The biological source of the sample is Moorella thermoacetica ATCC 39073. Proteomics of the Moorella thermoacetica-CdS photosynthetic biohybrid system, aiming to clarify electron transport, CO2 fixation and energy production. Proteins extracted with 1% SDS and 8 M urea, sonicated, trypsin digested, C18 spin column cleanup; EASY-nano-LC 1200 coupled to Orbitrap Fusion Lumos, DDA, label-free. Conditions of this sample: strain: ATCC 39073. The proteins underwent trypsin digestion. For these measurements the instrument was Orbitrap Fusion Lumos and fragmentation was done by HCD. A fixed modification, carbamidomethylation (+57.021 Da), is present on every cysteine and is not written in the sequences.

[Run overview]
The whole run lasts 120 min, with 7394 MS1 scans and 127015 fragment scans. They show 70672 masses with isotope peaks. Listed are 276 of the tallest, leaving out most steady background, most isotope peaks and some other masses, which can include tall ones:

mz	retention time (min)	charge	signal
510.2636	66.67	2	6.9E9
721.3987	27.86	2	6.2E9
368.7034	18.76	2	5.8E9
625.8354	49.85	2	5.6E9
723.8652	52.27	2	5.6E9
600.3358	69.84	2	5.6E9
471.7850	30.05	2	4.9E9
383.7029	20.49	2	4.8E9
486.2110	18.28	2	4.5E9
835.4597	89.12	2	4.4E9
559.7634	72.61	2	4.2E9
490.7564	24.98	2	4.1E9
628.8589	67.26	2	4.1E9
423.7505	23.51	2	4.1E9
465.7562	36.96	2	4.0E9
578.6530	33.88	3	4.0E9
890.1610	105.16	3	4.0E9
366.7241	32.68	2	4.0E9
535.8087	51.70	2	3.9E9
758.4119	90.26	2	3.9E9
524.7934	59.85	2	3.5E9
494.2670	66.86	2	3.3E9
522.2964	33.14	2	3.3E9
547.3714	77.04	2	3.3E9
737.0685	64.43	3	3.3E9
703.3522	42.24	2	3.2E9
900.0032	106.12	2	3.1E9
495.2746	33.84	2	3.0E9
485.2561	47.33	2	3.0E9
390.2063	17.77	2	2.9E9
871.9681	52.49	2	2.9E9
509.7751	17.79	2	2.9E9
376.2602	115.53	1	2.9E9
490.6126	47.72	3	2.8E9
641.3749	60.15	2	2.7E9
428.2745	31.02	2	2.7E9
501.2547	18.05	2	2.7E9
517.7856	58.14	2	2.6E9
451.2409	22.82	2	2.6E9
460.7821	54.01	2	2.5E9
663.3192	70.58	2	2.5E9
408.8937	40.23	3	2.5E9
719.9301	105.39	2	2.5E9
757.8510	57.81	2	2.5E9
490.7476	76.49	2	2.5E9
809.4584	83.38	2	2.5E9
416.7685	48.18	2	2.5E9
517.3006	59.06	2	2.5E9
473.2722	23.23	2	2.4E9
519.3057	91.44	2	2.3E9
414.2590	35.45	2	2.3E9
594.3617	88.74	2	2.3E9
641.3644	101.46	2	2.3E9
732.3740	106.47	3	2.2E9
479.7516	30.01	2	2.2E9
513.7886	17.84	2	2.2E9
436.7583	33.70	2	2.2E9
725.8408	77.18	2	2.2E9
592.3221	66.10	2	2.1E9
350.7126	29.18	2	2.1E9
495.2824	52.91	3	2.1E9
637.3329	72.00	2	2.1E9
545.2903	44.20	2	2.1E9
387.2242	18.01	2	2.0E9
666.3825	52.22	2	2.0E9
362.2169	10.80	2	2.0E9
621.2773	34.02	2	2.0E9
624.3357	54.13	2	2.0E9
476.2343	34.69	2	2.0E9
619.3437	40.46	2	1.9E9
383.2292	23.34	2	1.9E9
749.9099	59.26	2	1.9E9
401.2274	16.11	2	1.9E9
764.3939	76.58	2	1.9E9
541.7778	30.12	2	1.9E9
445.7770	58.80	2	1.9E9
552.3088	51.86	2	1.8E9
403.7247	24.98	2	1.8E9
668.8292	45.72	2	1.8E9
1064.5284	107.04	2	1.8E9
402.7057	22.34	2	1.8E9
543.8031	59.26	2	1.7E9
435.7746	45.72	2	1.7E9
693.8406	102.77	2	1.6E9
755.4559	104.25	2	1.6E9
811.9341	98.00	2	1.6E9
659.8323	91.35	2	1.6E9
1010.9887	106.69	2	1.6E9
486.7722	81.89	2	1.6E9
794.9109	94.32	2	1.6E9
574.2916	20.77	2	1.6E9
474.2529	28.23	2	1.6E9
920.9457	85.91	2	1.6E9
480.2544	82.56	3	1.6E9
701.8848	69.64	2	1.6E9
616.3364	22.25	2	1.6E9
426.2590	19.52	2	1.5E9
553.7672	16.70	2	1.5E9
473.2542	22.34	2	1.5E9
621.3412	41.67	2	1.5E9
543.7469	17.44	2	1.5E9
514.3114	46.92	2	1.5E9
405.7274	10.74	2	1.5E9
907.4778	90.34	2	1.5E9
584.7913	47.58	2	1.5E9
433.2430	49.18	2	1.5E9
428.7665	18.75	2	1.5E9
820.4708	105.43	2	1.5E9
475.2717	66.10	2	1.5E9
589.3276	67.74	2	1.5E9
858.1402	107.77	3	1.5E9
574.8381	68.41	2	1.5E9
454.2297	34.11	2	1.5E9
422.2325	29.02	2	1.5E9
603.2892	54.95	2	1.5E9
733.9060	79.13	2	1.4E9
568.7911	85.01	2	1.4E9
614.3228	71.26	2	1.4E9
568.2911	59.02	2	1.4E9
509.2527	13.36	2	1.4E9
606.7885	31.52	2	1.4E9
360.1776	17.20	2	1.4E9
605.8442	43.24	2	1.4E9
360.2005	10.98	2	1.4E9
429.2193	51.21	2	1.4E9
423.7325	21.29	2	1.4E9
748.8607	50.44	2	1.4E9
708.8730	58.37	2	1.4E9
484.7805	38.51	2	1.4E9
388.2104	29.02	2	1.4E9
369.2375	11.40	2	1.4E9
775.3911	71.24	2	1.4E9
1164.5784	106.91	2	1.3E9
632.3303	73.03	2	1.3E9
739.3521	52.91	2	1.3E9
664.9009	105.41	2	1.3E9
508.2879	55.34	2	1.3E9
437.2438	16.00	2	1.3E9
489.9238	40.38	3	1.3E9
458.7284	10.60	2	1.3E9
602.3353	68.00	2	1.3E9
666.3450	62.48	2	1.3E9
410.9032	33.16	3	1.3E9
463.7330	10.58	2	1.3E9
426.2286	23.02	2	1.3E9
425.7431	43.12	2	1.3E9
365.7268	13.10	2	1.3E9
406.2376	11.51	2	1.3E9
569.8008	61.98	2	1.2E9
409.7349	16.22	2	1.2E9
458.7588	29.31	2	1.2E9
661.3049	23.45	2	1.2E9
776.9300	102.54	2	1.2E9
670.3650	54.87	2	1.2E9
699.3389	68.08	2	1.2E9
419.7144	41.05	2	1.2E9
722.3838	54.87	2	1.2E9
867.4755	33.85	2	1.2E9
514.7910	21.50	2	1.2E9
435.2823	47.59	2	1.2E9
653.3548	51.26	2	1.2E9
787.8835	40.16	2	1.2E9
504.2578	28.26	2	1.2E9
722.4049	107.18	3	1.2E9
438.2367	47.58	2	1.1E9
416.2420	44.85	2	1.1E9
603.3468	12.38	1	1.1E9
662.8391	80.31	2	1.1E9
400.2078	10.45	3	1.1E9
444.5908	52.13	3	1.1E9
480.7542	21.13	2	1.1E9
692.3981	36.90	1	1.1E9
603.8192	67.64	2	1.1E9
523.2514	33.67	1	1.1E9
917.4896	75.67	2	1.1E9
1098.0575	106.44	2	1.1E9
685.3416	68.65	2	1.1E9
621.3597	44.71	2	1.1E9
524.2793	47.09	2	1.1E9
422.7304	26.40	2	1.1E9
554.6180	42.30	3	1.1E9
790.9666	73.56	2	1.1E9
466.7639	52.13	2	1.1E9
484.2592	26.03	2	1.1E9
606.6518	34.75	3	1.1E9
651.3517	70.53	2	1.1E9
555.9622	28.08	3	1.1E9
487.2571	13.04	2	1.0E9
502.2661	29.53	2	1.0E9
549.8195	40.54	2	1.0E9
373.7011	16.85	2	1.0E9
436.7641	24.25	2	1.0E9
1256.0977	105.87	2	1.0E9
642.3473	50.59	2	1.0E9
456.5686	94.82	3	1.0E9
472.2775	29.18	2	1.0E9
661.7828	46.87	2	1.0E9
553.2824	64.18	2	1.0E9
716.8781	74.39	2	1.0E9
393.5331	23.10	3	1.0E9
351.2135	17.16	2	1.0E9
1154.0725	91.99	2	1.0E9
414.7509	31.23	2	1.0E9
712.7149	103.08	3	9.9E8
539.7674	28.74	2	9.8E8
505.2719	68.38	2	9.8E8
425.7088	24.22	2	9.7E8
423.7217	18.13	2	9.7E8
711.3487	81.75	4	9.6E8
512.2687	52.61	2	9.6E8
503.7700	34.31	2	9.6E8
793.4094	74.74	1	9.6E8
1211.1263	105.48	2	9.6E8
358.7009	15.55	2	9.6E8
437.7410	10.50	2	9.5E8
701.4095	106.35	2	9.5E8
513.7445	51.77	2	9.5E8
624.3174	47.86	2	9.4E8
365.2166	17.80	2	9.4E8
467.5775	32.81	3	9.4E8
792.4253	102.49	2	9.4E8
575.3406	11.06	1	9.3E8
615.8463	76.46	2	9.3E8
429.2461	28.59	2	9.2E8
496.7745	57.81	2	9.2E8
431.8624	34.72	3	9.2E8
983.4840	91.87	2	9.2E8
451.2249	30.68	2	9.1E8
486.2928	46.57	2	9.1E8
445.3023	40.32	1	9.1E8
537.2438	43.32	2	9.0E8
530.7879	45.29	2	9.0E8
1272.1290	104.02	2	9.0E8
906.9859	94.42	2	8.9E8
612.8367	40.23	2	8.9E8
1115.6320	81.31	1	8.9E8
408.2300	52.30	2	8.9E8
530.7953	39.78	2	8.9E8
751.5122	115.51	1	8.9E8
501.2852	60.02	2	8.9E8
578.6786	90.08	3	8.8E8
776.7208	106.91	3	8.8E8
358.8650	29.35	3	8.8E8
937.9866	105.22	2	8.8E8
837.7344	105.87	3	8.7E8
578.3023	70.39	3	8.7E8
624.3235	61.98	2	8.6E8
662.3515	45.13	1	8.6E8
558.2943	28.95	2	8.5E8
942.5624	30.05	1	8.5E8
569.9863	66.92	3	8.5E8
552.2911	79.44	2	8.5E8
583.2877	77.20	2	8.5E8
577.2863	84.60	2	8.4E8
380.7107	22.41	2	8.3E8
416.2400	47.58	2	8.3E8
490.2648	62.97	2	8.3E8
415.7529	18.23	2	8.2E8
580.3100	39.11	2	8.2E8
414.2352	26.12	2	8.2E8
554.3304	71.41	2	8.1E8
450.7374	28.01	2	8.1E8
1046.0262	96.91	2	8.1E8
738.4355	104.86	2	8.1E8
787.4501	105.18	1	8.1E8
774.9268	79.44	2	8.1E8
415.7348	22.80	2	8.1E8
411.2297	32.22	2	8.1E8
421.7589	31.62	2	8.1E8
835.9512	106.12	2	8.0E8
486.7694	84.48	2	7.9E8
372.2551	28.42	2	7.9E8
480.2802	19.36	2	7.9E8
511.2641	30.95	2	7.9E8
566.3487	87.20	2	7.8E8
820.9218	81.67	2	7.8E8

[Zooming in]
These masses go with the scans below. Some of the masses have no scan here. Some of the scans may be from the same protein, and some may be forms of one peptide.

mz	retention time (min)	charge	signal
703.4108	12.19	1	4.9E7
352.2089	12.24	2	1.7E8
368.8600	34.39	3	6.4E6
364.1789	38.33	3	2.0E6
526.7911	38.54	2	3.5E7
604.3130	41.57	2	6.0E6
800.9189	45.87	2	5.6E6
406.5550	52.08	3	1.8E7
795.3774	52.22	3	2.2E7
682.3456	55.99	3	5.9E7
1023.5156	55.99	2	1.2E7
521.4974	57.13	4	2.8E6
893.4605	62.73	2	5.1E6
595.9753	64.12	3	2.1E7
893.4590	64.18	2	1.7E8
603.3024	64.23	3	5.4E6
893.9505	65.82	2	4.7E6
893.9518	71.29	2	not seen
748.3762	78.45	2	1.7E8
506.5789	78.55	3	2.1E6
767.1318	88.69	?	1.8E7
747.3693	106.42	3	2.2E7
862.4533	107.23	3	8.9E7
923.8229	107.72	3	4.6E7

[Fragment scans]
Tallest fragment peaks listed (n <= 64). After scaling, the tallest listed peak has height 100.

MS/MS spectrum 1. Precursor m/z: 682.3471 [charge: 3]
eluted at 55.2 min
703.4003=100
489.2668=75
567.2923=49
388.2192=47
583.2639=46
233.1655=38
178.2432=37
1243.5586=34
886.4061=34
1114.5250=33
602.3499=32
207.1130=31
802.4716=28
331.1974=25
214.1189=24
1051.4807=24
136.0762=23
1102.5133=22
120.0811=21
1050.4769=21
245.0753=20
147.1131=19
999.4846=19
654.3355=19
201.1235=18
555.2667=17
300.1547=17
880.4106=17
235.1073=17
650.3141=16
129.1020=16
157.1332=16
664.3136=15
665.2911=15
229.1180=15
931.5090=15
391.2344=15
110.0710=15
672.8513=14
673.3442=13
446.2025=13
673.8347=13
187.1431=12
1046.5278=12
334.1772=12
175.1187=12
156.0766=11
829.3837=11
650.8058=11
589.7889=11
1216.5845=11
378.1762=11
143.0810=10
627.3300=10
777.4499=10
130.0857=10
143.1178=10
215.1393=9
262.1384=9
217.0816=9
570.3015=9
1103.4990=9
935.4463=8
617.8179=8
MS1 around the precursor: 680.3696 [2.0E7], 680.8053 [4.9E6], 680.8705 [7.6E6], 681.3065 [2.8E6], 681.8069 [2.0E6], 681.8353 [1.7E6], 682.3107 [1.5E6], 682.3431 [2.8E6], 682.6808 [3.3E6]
Hits: {"AYVVHGSDGLDEVTITGPSK": "confident"}
Source protein: Anthranilate phosphoribosyltransferase (trpD, Q2RIT6)
Peak labels:
147.11,y1
331.20,y3
388.22,y4
489.27,y5
602.35,y6
703.40,y7
802.47,y8
931.51,y9
1046.53,y10
235.11,b2
334.18,b3
570.30,b5
627.33,b6
829.38,b8
886.41,b9
999.48,b10
1114.53,b11
1243.56,b12
129.10,y1-18
130.09,y1-17
207.11,a2
187.14,int TI-28
201.12,int VT
215.14,int TI
217.08,int DE-28
229.12,int LD
245.08,int DE
110.07,immonium H
136.08,immonium Y

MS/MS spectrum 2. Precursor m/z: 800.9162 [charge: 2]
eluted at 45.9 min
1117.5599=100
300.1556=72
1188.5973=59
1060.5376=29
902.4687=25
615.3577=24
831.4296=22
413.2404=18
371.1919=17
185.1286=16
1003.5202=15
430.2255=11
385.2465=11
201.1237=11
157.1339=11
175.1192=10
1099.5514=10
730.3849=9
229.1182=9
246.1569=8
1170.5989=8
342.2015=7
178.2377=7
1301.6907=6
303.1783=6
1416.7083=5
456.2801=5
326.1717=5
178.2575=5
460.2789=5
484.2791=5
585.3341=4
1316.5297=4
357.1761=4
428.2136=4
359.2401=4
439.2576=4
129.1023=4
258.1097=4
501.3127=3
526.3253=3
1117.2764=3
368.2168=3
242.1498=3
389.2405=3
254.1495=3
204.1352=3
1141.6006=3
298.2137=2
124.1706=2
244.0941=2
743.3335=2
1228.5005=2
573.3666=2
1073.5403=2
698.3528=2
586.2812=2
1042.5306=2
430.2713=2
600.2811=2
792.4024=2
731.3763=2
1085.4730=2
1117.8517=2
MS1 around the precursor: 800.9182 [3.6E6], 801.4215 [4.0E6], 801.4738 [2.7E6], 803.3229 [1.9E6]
Hits: {"LADLAGGTATDNAAIAR": "confident"}
Source protein: Anthranilate phosphoribosyltransferase (trpD, Q2RIT6)
Peak labels:
175.12,y1
246.16,y2
359.24,y3
501.31,y5
615.36,y6
730.38,y7
831.43,y8
902.47,y9
1003.52,y10
1060.54,y11
1117.56,y12
1188.60,y13
1301.69,y14
1416.71,y15
185.13,b2
300.16,b3
413.24,b4
484.28,b5
1042.53,y11-18
1099.55,y12-18
157.13,a2
385.25,a4
456.28,a5
792.40,precursor-17^2
201.12,int DL-28
229.12,int DL
242.15,int LAG
357.18,int DLAG
371.19,int ADLA

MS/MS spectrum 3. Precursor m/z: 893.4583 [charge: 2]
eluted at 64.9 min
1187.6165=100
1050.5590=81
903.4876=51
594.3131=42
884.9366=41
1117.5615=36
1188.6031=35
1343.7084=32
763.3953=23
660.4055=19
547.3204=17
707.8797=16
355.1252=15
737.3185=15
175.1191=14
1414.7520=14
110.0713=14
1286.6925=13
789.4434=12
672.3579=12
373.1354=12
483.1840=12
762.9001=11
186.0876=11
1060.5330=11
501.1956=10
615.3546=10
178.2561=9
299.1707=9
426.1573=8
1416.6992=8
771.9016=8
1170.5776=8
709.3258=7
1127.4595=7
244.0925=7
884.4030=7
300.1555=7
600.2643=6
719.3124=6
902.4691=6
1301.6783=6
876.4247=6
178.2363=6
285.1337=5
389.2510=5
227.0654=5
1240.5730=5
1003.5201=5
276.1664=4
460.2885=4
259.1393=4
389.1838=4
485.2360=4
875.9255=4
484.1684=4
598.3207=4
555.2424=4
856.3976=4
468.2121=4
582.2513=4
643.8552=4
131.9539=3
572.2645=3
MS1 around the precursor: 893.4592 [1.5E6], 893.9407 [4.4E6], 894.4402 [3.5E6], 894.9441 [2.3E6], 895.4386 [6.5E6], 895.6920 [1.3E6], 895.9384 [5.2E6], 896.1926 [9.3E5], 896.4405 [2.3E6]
Against scan 2, the neutral mass is about 185.08 Da heavier. Shared peaks include scan 2's y6, y9, y10, y11, y12, y13, y14 and y15. Moved by the same mass: scan 2's b3 to 485.24 (b5 here), b4 to 598.32 (b6 here).
Hits: {"ANLADLAGGTATDNAAIAR": "confident"}
Source protein: Anthranilate phosphoribosyltransferase (trpD, Q2RIT6)
Peak labels:
175.12,y1
615.35,y6
902.47,y9
1003.52,y10
1060.53,y11
1117.56,y12
1188.60,y13
1301.68,y14
1416.70,y15
186.09,b2
299.17,b3
485.24,b5
598.32,b6
1170.58,y13-18
468.21,b5-17
884.94,precursor-17^2
300.16,int LAD

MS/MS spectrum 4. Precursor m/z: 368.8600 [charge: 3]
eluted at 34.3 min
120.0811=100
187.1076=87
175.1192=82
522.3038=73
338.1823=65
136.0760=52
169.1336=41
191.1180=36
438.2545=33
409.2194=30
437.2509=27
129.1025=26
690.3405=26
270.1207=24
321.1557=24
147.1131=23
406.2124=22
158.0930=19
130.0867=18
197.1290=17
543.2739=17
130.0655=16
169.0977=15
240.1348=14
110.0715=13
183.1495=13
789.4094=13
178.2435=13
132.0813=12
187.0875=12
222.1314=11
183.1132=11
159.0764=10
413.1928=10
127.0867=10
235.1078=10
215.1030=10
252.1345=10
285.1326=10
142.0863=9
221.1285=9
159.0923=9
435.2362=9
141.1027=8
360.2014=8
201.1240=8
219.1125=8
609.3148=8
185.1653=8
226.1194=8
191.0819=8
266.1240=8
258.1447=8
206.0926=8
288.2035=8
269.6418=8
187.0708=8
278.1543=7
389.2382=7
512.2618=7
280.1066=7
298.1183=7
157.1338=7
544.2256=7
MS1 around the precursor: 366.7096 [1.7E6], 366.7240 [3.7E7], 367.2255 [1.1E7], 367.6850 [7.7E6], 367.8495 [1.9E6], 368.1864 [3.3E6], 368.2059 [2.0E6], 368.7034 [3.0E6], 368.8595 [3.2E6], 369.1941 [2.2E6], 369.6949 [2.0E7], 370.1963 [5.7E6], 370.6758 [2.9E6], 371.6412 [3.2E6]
Hits: {"FAPVFHGAMK": "confident"}
Source protein: Anthranilate phosphoribosyltransferase (trpD, Q2RIT6)
Peak labels:
147.11,y1
278.15,y2
406.21,y4
543.27,y5
690.34,y6
789.41,y7
219.11,b2
129.10,y1-18
130.09,y1-17
191.12,a2
266.12,int HGA
413.19,int FHGA
609.31,int PVFHGA
110.07,immonium H
120.08,immonium F

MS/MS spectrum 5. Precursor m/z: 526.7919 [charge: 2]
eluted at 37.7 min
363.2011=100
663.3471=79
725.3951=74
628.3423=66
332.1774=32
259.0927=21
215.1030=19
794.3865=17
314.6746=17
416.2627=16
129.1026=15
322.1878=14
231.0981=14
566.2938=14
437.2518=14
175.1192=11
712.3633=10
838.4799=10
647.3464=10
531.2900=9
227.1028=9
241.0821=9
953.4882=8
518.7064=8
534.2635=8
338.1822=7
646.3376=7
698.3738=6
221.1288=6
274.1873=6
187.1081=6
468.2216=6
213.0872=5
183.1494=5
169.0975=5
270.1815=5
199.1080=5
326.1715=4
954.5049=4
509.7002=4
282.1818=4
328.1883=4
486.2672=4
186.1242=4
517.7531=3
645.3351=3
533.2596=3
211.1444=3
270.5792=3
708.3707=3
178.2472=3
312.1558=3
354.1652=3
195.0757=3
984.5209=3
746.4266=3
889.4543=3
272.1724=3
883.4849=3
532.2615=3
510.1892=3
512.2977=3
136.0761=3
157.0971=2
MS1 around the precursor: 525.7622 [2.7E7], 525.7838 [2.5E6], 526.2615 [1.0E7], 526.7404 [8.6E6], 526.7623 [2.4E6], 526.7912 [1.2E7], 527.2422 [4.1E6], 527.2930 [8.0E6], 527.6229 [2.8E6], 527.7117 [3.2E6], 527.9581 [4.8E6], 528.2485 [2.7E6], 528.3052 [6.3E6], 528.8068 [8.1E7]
Hits: {"VDLPPDAVAR": "confident"}
Source protein: Anthranilate phosphoribosyltransferase (trpD, Q2RIT6)
Peak labels:
175.12,y1
416.26,y4
531.29,y5
628.34,y6
314.67,y6^2
725.40,y7
363.20,y7^2
838.48,y8
215.10,b2
328.19,b3
708.37,y7-17
187.11,a2
183.15,int LP-28
211.14,int LP
213.09,int PD
326.17,int DLP
Probable second peptide in the scan: EEMPEVYR/2 at m/z 526.74, with b2 259.09, y2 338.18, y3 437.25, y4 566.29, y5 663.35, y6 794.39

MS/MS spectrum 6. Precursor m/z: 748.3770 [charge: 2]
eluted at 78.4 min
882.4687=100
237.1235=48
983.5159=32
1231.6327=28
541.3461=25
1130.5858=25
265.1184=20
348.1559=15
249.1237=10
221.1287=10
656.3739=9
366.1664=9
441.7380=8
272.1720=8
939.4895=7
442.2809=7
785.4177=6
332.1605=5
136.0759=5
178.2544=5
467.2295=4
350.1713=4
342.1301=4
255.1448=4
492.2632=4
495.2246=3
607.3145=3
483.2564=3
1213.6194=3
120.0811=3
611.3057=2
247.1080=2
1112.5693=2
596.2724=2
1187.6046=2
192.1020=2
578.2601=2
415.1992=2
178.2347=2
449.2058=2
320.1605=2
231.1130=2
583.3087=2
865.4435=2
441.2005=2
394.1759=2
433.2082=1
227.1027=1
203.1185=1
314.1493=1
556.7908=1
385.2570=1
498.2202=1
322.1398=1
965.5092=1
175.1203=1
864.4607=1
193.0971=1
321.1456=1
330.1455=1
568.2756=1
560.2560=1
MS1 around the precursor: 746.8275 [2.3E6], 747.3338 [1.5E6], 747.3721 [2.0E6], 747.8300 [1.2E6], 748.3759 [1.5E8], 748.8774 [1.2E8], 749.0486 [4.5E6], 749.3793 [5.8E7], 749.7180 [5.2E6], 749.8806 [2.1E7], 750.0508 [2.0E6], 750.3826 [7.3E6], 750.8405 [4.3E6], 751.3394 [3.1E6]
Hits: {"TYTFTPEDVGLPR": "confident"}
Source protein: Anthranilate phosphoribosyltransferase (trpD, Q2RIT6)
Peak labels:
175.12,y1
272.17,y2
385.26,y3
442.28,y4
541.35,y5
656.37,y6
785.42,y7
882.47,y8
441.74,y8^2
983.52,y9
492.26,y9^2
1130.59,y10
1231.63,y11
265.12,b2
366.17,b3
255.14,y2-17
864.46,y8-18
865.44,y8-17
965.51,y9-18
483.26,y9-18^2
1112.57,y10-18
556.79,y10-18^2
1213.62,y11-18
607.31,y11-18^2
247.11,b2-18
348.16,b3-18
495.22,b4-18
596.27,b5-18
237.12,a2
221.13,int TF-28
227.10,int PE
231.11,int TF-18
249.12,int TF
332.16,int TFT-18
342.13,int PED
350.17,int TFT
441.20,int PEDV
498.22,int PEDVG
611.31,int PEDVGL
120.08,immonium F
136.08,immonium Y

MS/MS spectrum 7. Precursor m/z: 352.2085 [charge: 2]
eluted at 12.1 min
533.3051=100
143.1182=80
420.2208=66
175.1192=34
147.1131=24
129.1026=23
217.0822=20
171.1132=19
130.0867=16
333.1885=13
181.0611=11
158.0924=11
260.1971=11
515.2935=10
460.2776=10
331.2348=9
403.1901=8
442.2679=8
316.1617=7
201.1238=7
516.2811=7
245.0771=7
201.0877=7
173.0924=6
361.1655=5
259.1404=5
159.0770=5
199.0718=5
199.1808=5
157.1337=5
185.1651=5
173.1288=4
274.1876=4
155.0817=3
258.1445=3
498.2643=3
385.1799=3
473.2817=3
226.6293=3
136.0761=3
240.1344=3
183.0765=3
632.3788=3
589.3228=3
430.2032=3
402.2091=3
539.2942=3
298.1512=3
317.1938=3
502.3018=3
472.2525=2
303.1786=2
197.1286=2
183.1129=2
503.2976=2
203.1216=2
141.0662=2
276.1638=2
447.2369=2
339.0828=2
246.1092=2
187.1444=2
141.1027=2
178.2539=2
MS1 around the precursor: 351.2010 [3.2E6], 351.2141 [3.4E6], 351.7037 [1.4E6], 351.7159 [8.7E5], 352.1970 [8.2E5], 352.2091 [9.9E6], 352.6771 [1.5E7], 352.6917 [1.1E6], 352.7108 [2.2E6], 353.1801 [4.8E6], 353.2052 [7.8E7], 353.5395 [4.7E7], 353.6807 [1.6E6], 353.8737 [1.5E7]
Hits: {"AVLSGTR": "confident"}
Source protein: Anthranilate phosphoribosyltransferase (trpD, Q2RIT6)
Peak labels:
175.12,y1
276.16,y2
333.19,y3
420.22,y4
533.31,y5
632.38,y6
171.11,b2
158.09,y1-17
259.14,y2-17
316.16,y3-17
402.21,y4-18
403.19,y4-17
515.29,y5-18
516.28,y5-17
143.12,a2
141.07,int GT-18
159.08,int GT
173.13,int LS-28
183.11,int LS-18
201.12,int LS
240.13,int LSG-18
246.11,int SGT
258.14,int LSG

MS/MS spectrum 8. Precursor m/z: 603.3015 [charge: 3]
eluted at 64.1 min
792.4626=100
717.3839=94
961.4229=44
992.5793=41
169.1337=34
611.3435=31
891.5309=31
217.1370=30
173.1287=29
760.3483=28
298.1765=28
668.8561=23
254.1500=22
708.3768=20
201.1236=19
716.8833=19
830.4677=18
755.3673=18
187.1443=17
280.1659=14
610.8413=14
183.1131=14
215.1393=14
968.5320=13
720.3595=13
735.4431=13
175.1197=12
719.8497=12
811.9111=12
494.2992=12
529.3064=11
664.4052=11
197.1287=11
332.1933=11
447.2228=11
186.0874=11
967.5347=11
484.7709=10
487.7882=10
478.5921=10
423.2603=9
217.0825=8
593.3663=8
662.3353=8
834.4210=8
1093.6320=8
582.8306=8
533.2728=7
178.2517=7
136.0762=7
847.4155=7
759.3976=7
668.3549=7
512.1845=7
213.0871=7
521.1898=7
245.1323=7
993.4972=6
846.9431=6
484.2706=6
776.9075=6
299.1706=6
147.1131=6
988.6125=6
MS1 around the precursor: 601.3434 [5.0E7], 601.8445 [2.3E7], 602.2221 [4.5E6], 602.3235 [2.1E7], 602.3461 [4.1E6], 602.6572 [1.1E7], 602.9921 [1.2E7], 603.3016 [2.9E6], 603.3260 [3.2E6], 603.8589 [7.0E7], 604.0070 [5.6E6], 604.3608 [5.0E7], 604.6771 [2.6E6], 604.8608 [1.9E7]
Hits: {"ANLADLAGGTATDNAAIAR with a sodium ion in place of a proton (+21.982 Da); the site is not settled": "doubtful"}
Source protein: Anthranilate phosphoribosyltransferase (trpD, Q2RIT6), if the peptide is right
Peak labels:
175.12,y1
662.34,y14^2
719.85,y15^2
755.37,y16^2
811.91,y17^2
186.09,b2
299.17,b3

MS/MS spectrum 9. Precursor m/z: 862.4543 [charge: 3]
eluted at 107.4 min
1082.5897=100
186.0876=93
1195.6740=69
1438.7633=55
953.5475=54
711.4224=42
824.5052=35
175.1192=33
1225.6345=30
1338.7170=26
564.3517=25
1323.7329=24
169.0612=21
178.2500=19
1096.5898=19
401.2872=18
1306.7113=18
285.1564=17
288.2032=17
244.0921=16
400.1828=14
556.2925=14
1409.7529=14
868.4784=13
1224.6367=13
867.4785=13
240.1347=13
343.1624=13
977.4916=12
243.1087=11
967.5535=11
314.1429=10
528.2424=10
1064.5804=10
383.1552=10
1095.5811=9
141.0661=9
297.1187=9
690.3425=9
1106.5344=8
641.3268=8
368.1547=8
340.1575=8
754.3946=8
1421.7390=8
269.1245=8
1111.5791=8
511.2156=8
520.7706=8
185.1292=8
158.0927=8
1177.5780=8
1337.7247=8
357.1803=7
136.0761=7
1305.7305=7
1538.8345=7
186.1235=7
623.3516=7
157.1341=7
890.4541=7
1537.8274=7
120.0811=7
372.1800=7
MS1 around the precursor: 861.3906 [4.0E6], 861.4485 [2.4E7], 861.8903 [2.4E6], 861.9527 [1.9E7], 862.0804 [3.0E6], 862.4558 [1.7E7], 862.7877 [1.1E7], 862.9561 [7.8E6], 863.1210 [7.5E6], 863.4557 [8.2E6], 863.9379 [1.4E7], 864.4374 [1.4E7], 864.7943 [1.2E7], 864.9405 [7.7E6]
Hits: {"LAAGAADTLQQALALAESSIDSGAAAAK": "fairly confident"}
Source protein: Anthranilate phosphoribosyltransferase (trpD, Q2RIT6)
Peak labels:
690.34,y8
890.45,y10
977.49,y11
1106.53,y12
1177.58,y13
185.13,b2
1111.58,b12
157.13,a2

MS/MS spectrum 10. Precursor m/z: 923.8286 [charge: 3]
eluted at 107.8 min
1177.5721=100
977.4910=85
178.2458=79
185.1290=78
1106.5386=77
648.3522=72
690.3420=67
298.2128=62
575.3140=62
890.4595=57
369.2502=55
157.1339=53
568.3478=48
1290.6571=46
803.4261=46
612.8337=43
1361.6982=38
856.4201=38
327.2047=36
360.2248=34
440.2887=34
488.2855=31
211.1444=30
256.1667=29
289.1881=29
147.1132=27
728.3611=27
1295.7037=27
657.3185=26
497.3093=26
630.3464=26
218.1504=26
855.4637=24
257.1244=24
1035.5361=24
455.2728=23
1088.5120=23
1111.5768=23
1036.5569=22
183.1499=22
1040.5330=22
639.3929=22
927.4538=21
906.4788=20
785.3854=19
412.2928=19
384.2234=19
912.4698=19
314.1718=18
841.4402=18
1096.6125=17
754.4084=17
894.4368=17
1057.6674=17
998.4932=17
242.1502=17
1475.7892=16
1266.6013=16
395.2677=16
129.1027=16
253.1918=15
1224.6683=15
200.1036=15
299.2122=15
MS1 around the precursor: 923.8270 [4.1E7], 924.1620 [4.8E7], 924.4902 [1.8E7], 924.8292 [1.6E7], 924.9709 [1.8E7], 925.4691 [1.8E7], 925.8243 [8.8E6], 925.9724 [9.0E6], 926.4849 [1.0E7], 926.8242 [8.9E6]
Against scan 9, this peptide measures about 184.12 Da heavier. The peaks in common include that scan's y8, y10, y11, y12 and y13. Moved by the same mass: that scan's b2 to 369.25 (b4 here), b12 to 1295.70 (b14 here).
Hits: {"ALLAAGAADTLQQALALAESSIDSGAAAAK": "confident"}
Source protein: Anthranilate phosphoribosyltransferase (trpD, Q2RIT6)
Peak labels:
147.11,y1
218.15,y2
289.19,y3
360.22,y4
488.29,y6
575.31,y7
690.34,y8
803.43,y9
890.46,y10
977.49,y11
1106.54,y12
1177.57,y13
1290.66,y14
1361.70,y15
185.13,b2
298.21,b3
369.25,b4
440.29,b5
497.31,b6
568.35,b7
754.41,b9
855.46,b10
1096.61,b12
1224.67,b13
1295.70,b14
129.10,y1-18
1088.51,y12-18
157.13,a2
412.29,a5
200.10,int QA
242.15,int LQ
256.17,int LAA
257.12,int QQ
314.17,int LAE
384.22,int QALA

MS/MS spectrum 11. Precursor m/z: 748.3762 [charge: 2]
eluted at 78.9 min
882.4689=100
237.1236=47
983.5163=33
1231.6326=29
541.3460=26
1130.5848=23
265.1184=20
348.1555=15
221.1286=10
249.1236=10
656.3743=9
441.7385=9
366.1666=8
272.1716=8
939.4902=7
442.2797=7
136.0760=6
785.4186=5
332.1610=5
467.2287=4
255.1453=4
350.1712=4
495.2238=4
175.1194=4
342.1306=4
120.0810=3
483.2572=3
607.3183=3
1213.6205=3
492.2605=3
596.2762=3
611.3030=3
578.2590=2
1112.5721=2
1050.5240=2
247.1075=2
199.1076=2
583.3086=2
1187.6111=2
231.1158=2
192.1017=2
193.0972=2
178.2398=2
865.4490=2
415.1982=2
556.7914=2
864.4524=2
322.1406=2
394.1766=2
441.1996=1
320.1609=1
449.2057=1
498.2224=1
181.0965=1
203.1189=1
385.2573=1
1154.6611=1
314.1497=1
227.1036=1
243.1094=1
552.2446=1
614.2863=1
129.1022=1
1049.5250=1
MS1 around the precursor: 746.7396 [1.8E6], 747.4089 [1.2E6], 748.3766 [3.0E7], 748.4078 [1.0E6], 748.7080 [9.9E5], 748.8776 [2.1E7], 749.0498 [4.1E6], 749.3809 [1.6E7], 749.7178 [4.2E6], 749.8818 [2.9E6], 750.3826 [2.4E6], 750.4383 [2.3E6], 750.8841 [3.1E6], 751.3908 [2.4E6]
Same precursor as scan 6. Shared peaks include scan 6's y6, y7, y8, y8^2, y9, y9^2, y10 and y11.
Hits: {"TYTFTPEDVGLPR": "confident"}
Source protein: Anthranilate phosphoribosyltransferase (trpD, Q2RIT6)
Peak labels:
175.12,y1
272.17,y2
385.26,y3
442.28,y4
541.35,y5
656.37,y6
785.42,y7
882.47,y8
441.74,y8^2
983.52,y9
492.26,y9^2
1130.58,y10
1231.63,y11
265.12,b2
366.17,b3
614.29,b5
255.15,y2-17
864.45,y8-18
865.45,y8-17
483.26,y9-18^2
1112.57,y10-18
556.79,y10-18^2
1213.62,y11-18
607.32,y11-18^2
247.11,b2-18
348.16,b3-18
495.22,b4-18
596.28,b5-18
237.12,a2
181.10,int TP-18
199.11,int TP
221.13,int TF-28
227.10,int PE
249.12,int TF
332.16,int TFT-18
342.13,int PED
350.17,int TFT
441.20,int PEDV
498.22,int PEDVG
611.30,int PEDVGL
120.08,immonium F
136.08,immonium Y

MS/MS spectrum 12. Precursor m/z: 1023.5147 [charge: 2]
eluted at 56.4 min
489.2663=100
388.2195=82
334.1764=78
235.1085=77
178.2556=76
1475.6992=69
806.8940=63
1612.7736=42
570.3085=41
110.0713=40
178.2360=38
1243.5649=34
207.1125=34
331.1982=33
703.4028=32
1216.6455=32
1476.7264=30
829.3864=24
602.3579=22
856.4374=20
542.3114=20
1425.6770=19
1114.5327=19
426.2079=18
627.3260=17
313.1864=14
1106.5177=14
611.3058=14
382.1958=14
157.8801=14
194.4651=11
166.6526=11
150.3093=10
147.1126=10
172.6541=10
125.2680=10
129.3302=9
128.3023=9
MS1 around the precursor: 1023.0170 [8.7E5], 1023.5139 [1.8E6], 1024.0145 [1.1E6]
Hits: {"AYVVHGSDGLDEVTITGPSK at M+1": "confident"}
Source protein: Anthranilate phosphoribosyltransferase (trpD, Q2RIT6)
Peak labels:
147.11,y1
331.20,y3
388.22,y4
489.27,y5
602.36,y6
703.40,y7
1216.65,y12
1475.70,y15
1612.77,y16
806.89,y16^2
856.44,y17^2
235.11,b2
334.18,b3
570.31,b5
627.33,b6
829.39,b8
1114.53,b11
1243.56,b12
313.19,y3-18
1425.68,b14-18
207.11,a2
542.31,a5
110.07,immonium H

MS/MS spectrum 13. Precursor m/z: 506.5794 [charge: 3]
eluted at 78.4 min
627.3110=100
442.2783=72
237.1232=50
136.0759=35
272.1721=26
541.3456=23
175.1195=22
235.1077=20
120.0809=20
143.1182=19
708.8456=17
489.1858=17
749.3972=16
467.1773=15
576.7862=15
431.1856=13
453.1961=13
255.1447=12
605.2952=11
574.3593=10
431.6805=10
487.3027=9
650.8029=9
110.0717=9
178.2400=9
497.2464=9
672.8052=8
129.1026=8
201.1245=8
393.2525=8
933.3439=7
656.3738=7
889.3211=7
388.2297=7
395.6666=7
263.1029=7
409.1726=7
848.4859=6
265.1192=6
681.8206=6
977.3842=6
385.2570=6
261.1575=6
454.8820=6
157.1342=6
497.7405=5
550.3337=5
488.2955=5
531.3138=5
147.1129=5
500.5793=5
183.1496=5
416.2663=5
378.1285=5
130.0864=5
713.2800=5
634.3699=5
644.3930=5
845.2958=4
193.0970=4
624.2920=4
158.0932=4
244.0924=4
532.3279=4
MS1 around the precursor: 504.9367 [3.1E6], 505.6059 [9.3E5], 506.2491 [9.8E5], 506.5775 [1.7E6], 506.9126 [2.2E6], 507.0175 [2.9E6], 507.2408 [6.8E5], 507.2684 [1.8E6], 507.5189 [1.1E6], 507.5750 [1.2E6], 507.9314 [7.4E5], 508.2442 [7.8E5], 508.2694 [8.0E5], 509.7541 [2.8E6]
Against scan 6, this peptide measures about 21.98 Da heavier. The peaks in common include that scan's b2, y1, y2, y3, y4, y5 and y6.
Hits: {"TYTFTPEDVGLPR plus a sodium ion in place of a proton (+21.982 Da), site not determined": "fairly confident"}
Source protein: Anthranilate phosphoribosyltransferase (trpD, Q2RIT6)
Peak labels:
175.12,y1
272.17,y2
385.26,y3
442.28,y4
541.35,y5
656.37,y6
576.79,y10^2
627.31,y11^2
708.85,y12^2
265.12,b2
977.38,b8
158.09,y1-17
255.14,y2-17
237.12,a2
500.58,precursor-18^3
120.08,immonium F
136.08,immonium Y

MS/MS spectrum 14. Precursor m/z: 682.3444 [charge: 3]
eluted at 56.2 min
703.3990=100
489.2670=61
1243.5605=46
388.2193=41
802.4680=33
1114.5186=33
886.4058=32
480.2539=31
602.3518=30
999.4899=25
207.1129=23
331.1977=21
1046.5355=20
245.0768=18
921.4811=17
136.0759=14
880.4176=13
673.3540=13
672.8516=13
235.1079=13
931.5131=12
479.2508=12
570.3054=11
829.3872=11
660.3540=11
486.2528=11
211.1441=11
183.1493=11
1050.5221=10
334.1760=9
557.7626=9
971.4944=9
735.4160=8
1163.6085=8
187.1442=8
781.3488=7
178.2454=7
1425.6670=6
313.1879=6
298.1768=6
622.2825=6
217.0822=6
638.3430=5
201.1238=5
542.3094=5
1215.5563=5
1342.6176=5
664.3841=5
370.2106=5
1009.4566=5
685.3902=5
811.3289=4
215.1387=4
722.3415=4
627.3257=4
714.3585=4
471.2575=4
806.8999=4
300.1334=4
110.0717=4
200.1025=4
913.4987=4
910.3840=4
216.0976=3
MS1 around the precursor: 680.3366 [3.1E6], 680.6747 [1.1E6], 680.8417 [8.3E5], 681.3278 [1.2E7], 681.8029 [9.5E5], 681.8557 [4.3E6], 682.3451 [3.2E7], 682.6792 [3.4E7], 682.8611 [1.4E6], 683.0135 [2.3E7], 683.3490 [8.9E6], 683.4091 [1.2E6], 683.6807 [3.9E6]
Same precursor as scan 1. Shared peaks include scan 1's y3, y4, y5, y6, y7, y8, y9 and y10.
Hits: {"AYVVHGSDGLDEVTITGPSK": "confident"}
Source protein: Anthranilate phosphoribosyltransferase (trpD, Q2RIT6)
Peak labels:
331.20,y3
388.22,y4
489.27,y5
602.35,y6
703.40,y7
802.47,y8
931.51,y9
1046.54,y10
806.90,y16^2
235.11,b2
334.18,b3
570.31,b5
627.33,b6
714.36,b7
829.39,b8
886.41,b9
999.49,b10
1114.52,b11
557.76,b11^2
1243.56,b12
622.28,b12^2
1342.62,b13
722.34,b14^2
313.19,y3-18
370.21,y4-18
471.26,y5-18
685.39,y7-18
913.50,y9-18
1425.67,b14-18
207.11,a2
542.31,a5
971.49,a10
187.14,int TI-28
201.12,int VT
215.14,int TI
217.08,int DE-28
245.08,int DE
110.07,immonium H
136.08,immonium Y

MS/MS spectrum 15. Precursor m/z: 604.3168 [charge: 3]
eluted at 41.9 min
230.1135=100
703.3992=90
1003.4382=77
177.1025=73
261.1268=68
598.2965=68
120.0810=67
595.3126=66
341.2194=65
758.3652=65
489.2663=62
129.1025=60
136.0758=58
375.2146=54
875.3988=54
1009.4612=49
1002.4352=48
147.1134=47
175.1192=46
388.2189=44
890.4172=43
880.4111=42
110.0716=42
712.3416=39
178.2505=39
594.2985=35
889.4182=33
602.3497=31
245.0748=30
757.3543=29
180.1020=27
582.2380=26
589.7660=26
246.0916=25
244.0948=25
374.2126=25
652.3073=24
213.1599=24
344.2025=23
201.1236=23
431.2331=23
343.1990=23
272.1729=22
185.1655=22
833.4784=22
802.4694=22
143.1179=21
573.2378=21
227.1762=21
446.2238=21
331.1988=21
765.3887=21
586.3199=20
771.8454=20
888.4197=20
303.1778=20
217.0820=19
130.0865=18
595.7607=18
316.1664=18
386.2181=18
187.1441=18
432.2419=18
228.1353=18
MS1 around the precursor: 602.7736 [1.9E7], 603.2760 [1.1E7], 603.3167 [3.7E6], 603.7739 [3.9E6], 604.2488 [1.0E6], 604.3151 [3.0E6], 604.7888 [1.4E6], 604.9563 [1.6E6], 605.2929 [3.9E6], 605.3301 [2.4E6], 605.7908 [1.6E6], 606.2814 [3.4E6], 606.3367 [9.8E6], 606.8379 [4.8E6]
Relative to scan 14, this peptide measures about 234.08 Da lighter. The peaks in common include scan 14's y3, y4, y5, y6, y7 and y8. Shifted by that mass: scan 14's b9 to 652.31 (b7 here), b12 to 1009.46 (b10 here).
Hits: {"VVHGSDGLDEVTITGPSK": "fairly confident"}
Source protein: Anthranilate phosphoribosyltransferase (trpD, Q2RIT6)
Peak labels:
147.11,y1
331.20,y3
388.22,y4
489.27,y5
602.35,y6
703.40,y7
802.47,y8
652.31,b7
765.39,b8
880.41,b9
1009.46,b10
129.10,y1-18
130.09,y1-17
343.20,y7-18^2
375.21,b4-18
110.07,immonium H

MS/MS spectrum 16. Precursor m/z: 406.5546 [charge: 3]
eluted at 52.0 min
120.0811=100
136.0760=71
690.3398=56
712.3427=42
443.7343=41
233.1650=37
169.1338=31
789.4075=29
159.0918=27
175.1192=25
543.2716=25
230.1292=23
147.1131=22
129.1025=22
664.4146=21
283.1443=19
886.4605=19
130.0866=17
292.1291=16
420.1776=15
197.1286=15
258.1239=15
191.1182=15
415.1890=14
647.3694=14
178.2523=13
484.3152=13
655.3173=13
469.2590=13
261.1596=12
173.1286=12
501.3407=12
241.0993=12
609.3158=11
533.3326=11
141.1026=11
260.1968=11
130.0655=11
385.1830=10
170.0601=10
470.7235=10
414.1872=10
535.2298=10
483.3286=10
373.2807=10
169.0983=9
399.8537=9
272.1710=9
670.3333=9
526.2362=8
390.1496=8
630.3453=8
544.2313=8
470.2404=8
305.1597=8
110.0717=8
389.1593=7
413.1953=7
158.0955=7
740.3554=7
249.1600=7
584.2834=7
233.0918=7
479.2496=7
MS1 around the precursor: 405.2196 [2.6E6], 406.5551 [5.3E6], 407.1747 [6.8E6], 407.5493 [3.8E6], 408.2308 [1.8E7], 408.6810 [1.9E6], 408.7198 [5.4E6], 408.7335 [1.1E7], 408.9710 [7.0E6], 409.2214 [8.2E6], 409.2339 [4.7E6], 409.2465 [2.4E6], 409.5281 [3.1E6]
Against scan 4, the neutral mass is about 113.08 Da heavier. Shared peaks include scan 4's y1, y5, y6 and y7.
Hits: {"LFAPVFHGAMK": "confident"}
Source protein: Anthranilate phosphoribosyltransferase (trpD, Q2RIT6)
Peak labels:
147.11,y1
543.27,y5
690.34,y6
789.41,y7
886.46,y8
443.73,y8^2
479.25,y9^2
261.16,b2
129.10,y1-18
130.09,y1-17
233.17,a2
413.20,int FHGA
609.32,int PVFHGA
110.07,immonium H
120.08,immonium F

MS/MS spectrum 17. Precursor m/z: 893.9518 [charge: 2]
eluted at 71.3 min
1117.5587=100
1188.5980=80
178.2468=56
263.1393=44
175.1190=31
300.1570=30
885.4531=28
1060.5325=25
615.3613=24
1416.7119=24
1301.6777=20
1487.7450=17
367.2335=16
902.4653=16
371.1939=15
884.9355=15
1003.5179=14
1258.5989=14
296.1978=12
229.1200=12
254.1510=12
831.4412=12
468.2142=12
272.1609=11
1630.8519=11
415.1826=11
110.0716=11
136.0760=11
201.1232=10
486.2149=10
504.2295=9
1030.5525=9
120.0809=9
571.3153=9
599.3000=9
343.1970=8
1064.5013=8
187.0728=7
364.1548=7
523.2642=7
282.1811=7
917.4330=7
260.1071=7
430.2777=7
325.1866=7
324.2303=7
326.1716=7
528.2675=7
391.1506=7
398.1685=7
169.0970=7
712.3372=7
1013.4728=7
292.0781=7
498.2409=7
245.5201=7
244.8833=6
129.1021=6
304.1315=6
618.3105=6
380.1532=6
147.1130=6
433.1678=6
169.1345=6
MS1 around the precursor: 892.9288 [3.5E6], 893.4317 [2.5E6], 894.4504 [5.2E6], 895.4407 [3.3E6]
Relative to scan 3, the neutral mass is about 0.99 Da heavier. The peaks in common include scan 3's y6, y9, y10, y11, y12, y13, y14 and y15. Shifted by that mass: scan 3's b2 to 187.07, b3 to 300.16, b5 to 486.21, b6 to 599.30.
Hits: {"AN[Deamidated]LADLAGGTATDNAAIAR": "confident"}
Source protein: Anthranilate phosphoribosyltransferase (trpD, Q2RIT6)
Peak labels:
175.12,y1
430.28,y4
615.36,y6
831.44,y8
902.47,y9
1003.52,y10
1060.53,y11
1117.56,y12
1188.60,y13
1301.68,y14
1416.71,y15
1487.75,y16
187.07,b2
300.16,b3
371.19,b4
486.21,b5
599.30,b6
468.21,b5-18
272.16,a3
343.20,a4
884.94,precursor-18^2
885.45,precursor-17^2
201.12,int N[Deamidated]L-28
229.12,int N[Deamidated]L
415.18,int N[Deamidated]LAD

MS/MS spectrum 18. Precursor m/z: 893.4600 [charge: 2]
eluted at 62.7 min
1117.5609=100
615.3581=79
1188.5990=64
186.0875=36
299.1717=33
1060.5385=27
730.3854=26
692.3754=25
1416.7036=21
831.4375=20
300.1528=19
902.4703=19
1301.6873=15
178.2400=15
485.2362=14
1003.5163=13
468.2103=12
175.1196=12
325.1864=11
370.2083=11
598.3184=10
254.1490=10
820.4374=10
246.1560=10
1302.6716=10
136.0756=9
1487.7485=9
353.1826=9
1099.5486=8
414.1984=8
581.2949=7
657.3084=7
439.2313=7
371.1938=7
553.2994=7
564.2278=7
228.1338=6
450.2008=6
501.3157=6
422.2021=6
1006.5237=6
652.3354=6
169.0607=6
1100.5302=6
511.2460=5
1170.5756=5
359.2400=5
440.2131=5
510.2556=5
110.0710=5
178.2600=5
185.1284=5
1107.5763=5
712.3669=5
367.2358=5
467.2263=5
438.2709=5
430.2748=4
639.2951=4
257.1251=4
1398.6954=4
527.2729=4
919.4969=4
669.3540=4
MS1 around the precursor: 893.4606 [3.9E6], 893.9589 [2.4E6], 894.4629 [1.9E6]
Same precursor as scan 3, but 2 min earlier. Shared peaks include scan 3's y6, y9, y10, y11, y12, y13, y14 and y15.
Hits: {"ANLADLAGGTATDNAAIAR": "confident"}
Source protein: Anthranilate phosphoribosyltransferase (trpD, Q2RIT6)
Peak labels:
175.12,y1
246.16,y2
359.24,y3
430.27,y4
501.32,y5
615.36,y6
730.39,y7
831.44,y8
902.47,y9
1003.52,y10
1060.54,y11
1117.56,y12
1188.60,y13
1301.69,y14
1416.70,y15
1487.75,y16
186.09,b2
299.17,b3
370.21,b4
485.24,b5
598.32,b6
669.35,b7
712.37,y7-18
1099.55,y12-18
1100.53,y12-17
1398.70,y15-18
169.06,b2-17
353.18,b4-17
467.23,b5-18
468.21,b5-17
581.29,b6-17
652.34,b7-17
185.13,int LA
228.13,int NL
257.13,int NAA
371.19,int ADLA
414.20,int NLAD

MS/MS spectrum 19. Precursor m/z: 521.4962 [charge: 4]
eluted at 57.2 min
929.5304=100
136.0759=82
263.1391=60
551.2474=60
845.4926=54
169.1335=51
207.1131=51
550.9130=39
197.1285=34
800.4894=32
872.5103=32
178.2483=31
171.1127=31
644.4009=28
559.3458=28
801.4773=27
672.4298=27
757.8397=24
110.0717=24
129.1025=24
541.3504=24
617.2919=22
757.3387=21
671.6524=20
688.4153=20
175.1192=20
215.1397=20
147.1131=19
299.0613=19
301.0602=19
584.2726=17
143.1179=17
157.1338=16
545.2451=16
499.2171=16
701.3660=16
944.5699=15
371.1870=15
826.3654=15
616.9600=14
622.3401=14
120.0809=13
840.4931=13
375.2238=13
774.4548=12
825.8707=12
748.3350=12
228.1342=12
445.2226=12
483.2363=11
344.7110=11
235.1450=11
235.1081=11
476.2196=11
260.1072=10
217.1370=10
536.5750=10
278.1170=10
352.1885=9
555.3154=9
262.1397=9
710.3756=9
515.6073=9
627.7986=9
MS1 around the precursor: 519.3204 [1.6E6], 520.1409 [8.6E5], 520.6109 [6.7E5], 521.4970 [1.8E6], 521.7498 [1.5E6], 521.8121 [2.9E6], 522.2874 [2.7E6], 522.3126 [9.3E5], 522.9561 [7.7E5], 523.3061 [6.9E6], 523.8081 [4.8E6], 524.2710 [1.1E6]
Hits: none found

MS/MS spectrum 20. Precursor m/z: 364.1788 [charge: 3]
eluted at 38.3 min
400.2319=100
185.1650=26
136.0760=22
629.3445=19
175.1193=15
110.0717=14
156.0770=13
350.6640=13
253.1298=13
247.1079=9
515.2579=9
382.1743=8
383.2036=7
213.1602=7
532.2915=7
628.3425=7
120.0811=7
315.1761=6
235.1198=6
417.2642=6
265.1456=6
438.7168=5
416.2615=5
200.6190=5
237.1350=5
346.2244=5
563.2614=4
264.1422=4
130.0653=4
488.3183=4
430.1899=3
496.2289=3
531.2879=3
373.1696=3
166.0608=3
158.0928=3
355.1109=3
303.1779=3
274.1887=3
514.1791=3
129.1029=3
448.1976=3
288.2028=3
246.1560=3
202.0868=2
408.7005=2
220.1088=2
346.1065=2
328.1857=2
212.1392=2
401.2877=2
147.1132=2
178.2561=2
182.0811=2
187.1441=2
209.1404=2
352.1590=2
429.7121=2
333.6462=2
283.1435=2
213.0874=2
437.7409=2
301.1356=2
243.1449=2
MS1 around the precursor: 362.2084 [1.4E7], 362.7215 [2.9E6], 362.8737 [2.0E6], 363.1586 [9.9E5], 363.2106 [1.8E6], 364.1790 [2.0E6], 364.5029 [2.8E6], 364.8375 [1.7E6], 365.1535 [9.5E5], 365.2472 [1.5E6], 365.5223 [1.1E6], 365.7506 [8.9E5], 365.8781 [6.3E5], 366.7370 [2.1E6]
Hits: {"VDLPPDAVAR plus a calcium ion in place of two protons (+37.947 Da), site not determined": "tentative"}
Source protein: Anthranilate phosphoribosyltransferase (trpD, Q2RIT6), if the peptide is right
Peak labels:
175.12,y1
246.16,y2
416.26,y4
333.65,y6^2
382.17,y7^2
438.72,y8^2
496.23,y9^2
328.19,b3
158.09,y1-17
373.17,y7-18^2
429.71,y8-18^2

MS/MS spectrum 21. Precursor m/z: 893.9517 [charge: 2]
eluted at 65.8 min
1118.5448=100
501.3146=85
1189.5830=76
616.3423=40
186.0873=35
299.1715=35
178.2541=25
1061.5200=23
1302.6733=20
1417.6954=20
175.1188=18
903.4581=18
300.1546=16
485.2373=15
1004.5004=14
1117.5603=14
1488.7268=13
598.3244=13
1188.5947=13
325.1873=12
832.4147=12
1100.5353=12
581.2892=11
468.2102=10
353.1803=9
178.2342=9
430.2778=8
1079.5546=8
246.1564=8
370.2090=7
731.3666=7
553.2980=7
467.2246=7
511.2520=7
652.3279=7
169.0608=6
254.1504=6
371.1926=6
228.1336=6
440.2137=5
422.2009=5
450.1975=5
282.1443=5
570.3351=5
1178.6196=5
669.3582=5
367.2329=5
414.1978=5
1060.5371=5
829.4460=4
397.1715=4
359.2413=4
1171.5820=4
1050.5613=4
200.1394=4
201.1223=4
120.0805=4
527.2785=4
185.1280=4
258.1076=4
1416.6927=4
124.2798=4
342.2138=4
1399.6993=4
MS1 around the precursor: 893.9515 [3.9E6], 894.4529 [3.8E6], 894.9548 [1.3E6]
Against scan 18, the neutral mass is about 0.98 Da heavier. The peaks in common include scan 18's b5, b6, b7, y1, y2, y3, y4 and y5. Shifted by that mass: scan 18's y6 to 616.34, y7 to 731.37, y8 to 832.41, y9 to 903.46, y10 to 1004.50.
Hits: {"ANLADLAGGTATDN[Deamidated]AAIAR": "confident"}
Source protein: Anthranilate phosphoribosyltransferase (trpD, Q2RIT6)
Peak labels:
175.12,y1
246.16,y2
359.24,y3
430.28,y4
501.31,y5
616.34,y6
731.37,y7
832.41,y8
903.46,y9
1004.50,y10
1061.52,y11
1118.54,y12
1189.58,y13
1302.67,y14
1417.70,y15
1488.73,y16
186.09,b2
299.17,b3
370.21,b4
485.24,b5
598.32,b6
669.36,b7
342.21,y3-17
1100.54,y12-18
169.06,b2-17
282.14,b3-17
353.18,b4-17
467.22,b5-18
468.21,b5-17
581.29,b6-17
652.33,b7-17
185.13,int LA
200.14,int NL-28
228.13,int NL
258.11,int N[Deamidated]AA
300.15,int LAD
371.19,int ADLA
414.20,int NLAD

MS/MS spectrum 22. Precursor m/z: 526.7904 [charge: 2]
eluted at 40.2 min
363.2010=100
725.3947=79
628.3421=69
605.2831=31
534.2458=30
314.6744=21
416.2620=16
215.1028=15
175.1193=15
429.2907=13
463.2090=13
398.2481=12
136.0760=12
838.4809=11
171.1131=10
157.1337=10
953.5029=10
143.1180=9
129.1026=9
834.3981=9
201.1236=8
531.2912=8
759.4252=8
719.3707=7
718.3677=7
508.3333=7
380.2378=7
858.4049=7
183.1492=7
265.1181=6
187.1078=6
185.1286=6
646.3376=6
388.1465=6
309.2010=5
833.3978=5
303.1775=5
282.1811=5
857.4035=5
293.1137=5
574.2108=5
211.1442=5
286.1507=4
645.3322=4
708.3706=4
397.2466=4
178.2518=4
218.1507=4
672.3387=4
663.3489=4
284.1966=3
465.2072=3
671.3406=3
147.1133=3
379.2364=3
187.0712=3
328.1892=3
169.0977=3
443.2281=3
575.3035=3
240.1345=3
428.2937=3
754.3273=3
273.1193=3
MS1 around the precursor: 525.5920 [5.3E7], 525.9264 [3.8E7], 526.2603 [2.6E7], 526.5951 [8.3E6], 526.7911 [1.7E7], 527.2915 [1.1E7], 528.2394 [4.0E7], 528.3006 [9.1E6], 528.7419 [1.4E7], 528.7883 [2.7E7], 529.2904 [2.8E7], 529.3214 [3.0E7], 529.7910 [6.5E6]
The same precursor as scan 5, but 2 min later. Recurring here: scan 5's y1, y4, y5, y6, y6^2, y7, y7^2 and y8.
Hits: {"VDLPPDAVAR": "confident"}
Source protein: Anthranilate phosphoribosyltransferase (trpD, Q2RIT6)
Peak labels:
175.12,y1
416.26,y4
531.29,y5
628.34,y6
314.67,y6^2
725.39,y7
363.20,y7^2
838.48,y8
953.50,y9
215.10,b2
328.19,b3
398.25,y4-18
708.37,y7-17
187.11,a2
143.12,int AV-28
171.11,int AV
183.15,int LP-28
187.07,int DA
211.14,int LP

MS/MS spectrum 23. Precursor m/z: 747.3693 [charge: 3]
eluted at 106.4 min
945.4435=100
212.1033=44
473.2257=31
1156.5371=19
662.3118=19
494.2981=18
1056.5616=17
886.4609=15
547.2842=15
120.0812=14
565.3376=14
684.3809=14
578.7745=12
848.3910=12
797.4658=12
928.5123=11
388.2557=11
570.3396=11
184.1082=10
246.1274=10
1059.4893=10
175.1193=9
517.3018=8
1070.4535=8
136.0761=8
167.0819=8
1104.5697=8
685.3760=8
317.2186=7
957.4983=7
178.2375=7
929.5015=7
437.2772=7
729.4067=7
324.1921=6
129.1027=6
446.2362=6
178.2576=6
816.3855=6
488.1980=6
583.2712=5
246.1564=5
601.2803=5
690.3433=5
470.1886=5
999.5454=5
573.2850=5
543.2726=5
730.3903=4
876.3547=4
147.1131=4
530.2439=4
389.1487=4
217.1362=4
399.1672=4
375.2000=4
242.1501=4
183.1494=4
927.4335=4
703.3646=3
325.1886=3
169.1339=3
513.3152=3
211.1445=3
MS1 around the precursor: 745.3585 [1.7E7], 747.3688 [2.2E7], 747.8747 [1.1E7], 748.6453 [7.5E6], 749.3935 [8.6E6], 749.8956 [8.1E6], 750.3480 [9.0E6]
Against scan 16, this peptide measures about 1022.44 Da heavier. The peaks in common include that scan's y1, y5, y6 and y8.
Hits: {"CLDEVGMAFLFAPVFHGAMK": "fairly confident"}
Source protein: Anthranilate phosphoribosyltransferase (trpD, Q2RIT6)
Peak labels:
147.11,y1
543.27,y5
690.34,y6
886.46,y8
957.50,y9
1104.57,y10
389.15,b3
876.35,b8
129.10,y1-18
246.13,a2
120.08,immonium F

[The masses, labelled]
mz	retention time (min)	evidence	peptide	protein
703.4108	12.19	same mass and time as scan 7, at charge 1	AVLSGTR	trpD
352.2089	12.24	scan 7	AVLSGTR	trpD
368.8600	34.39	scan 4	FAPVFHGAMK	trpD
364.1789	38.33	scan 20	VDLPPDAVAR plus a calcium ion in place of two protons (+37.947 Da), site not determined (only a guess)	trpD, if the peptide is right
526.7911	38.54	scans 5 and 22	VDLPPDAVAR	trpD
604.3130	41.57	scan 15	VVHGSDGLDEVTITGPSK	trpD
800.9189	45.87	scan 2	LADLAGGTATDNAAIAR	trpD
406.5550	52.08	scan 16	LFAPVFHGAMK	trpD
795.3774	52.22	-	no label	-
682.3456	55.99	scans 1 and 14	AYVVHGSDGLDEVTITGPSK	trpD
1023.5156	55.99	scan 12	AYVVHGSDGLDEVTITGPSK at M+1	trpD
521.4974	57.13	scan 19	no label	-
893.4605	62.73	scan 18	ANLADLAGGTATDNAAIAR	trpD
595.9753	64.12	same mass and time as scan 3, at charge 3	ANLADLAGGTATDNAAIAR	trpD
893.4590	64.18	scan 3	ANLADLAGGTATDNAAIAR	trpD
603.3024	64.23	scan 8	ANLADLAGGTATDNAAIAR with a sodium ion in place of a proton (+21.982 Da) (unlocalised) (only a guess)	trpD, if the peptide is right
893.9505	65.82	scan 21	ANLADLAGGTATDN[Deamidated]AAIAR	trpD
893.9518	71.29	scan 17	AN[Deamidated]LADLAGGTATDNAAIAR	trpD
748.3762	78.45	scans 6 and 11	TYTFTPEDVGLPR	trpD
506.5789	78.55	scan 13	TYTFTPEDVGLPR plus a sodium ion in place of a proton (+21.982 Da), site not determined	trpD
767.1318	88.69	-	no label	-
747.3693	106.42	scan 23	CLDEVGMAFLFAPVFHGAMK	trpD
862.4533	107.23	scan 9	LAAGAADTLQQALALAESSIDSGAAAAK	trpD
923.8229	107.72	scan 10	ALLAAGAADTLQQALALAESSIDSGAAAAK	trpD

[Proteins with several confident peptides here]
- Scans 1, 2, 3, 4, 5, 6, 7, 9, 10, 11, 12, 13, 14, 15, 16, 17, 18, 21, 22 and 23: 12 peptides of Anthranilate phosphoribosyltransferase (trpD, Q2RIT6). These scans cover residues 131-160, 215-234, 245-283 and 297-326 of its 339 residues. Scans 8 and 20 may belong here too.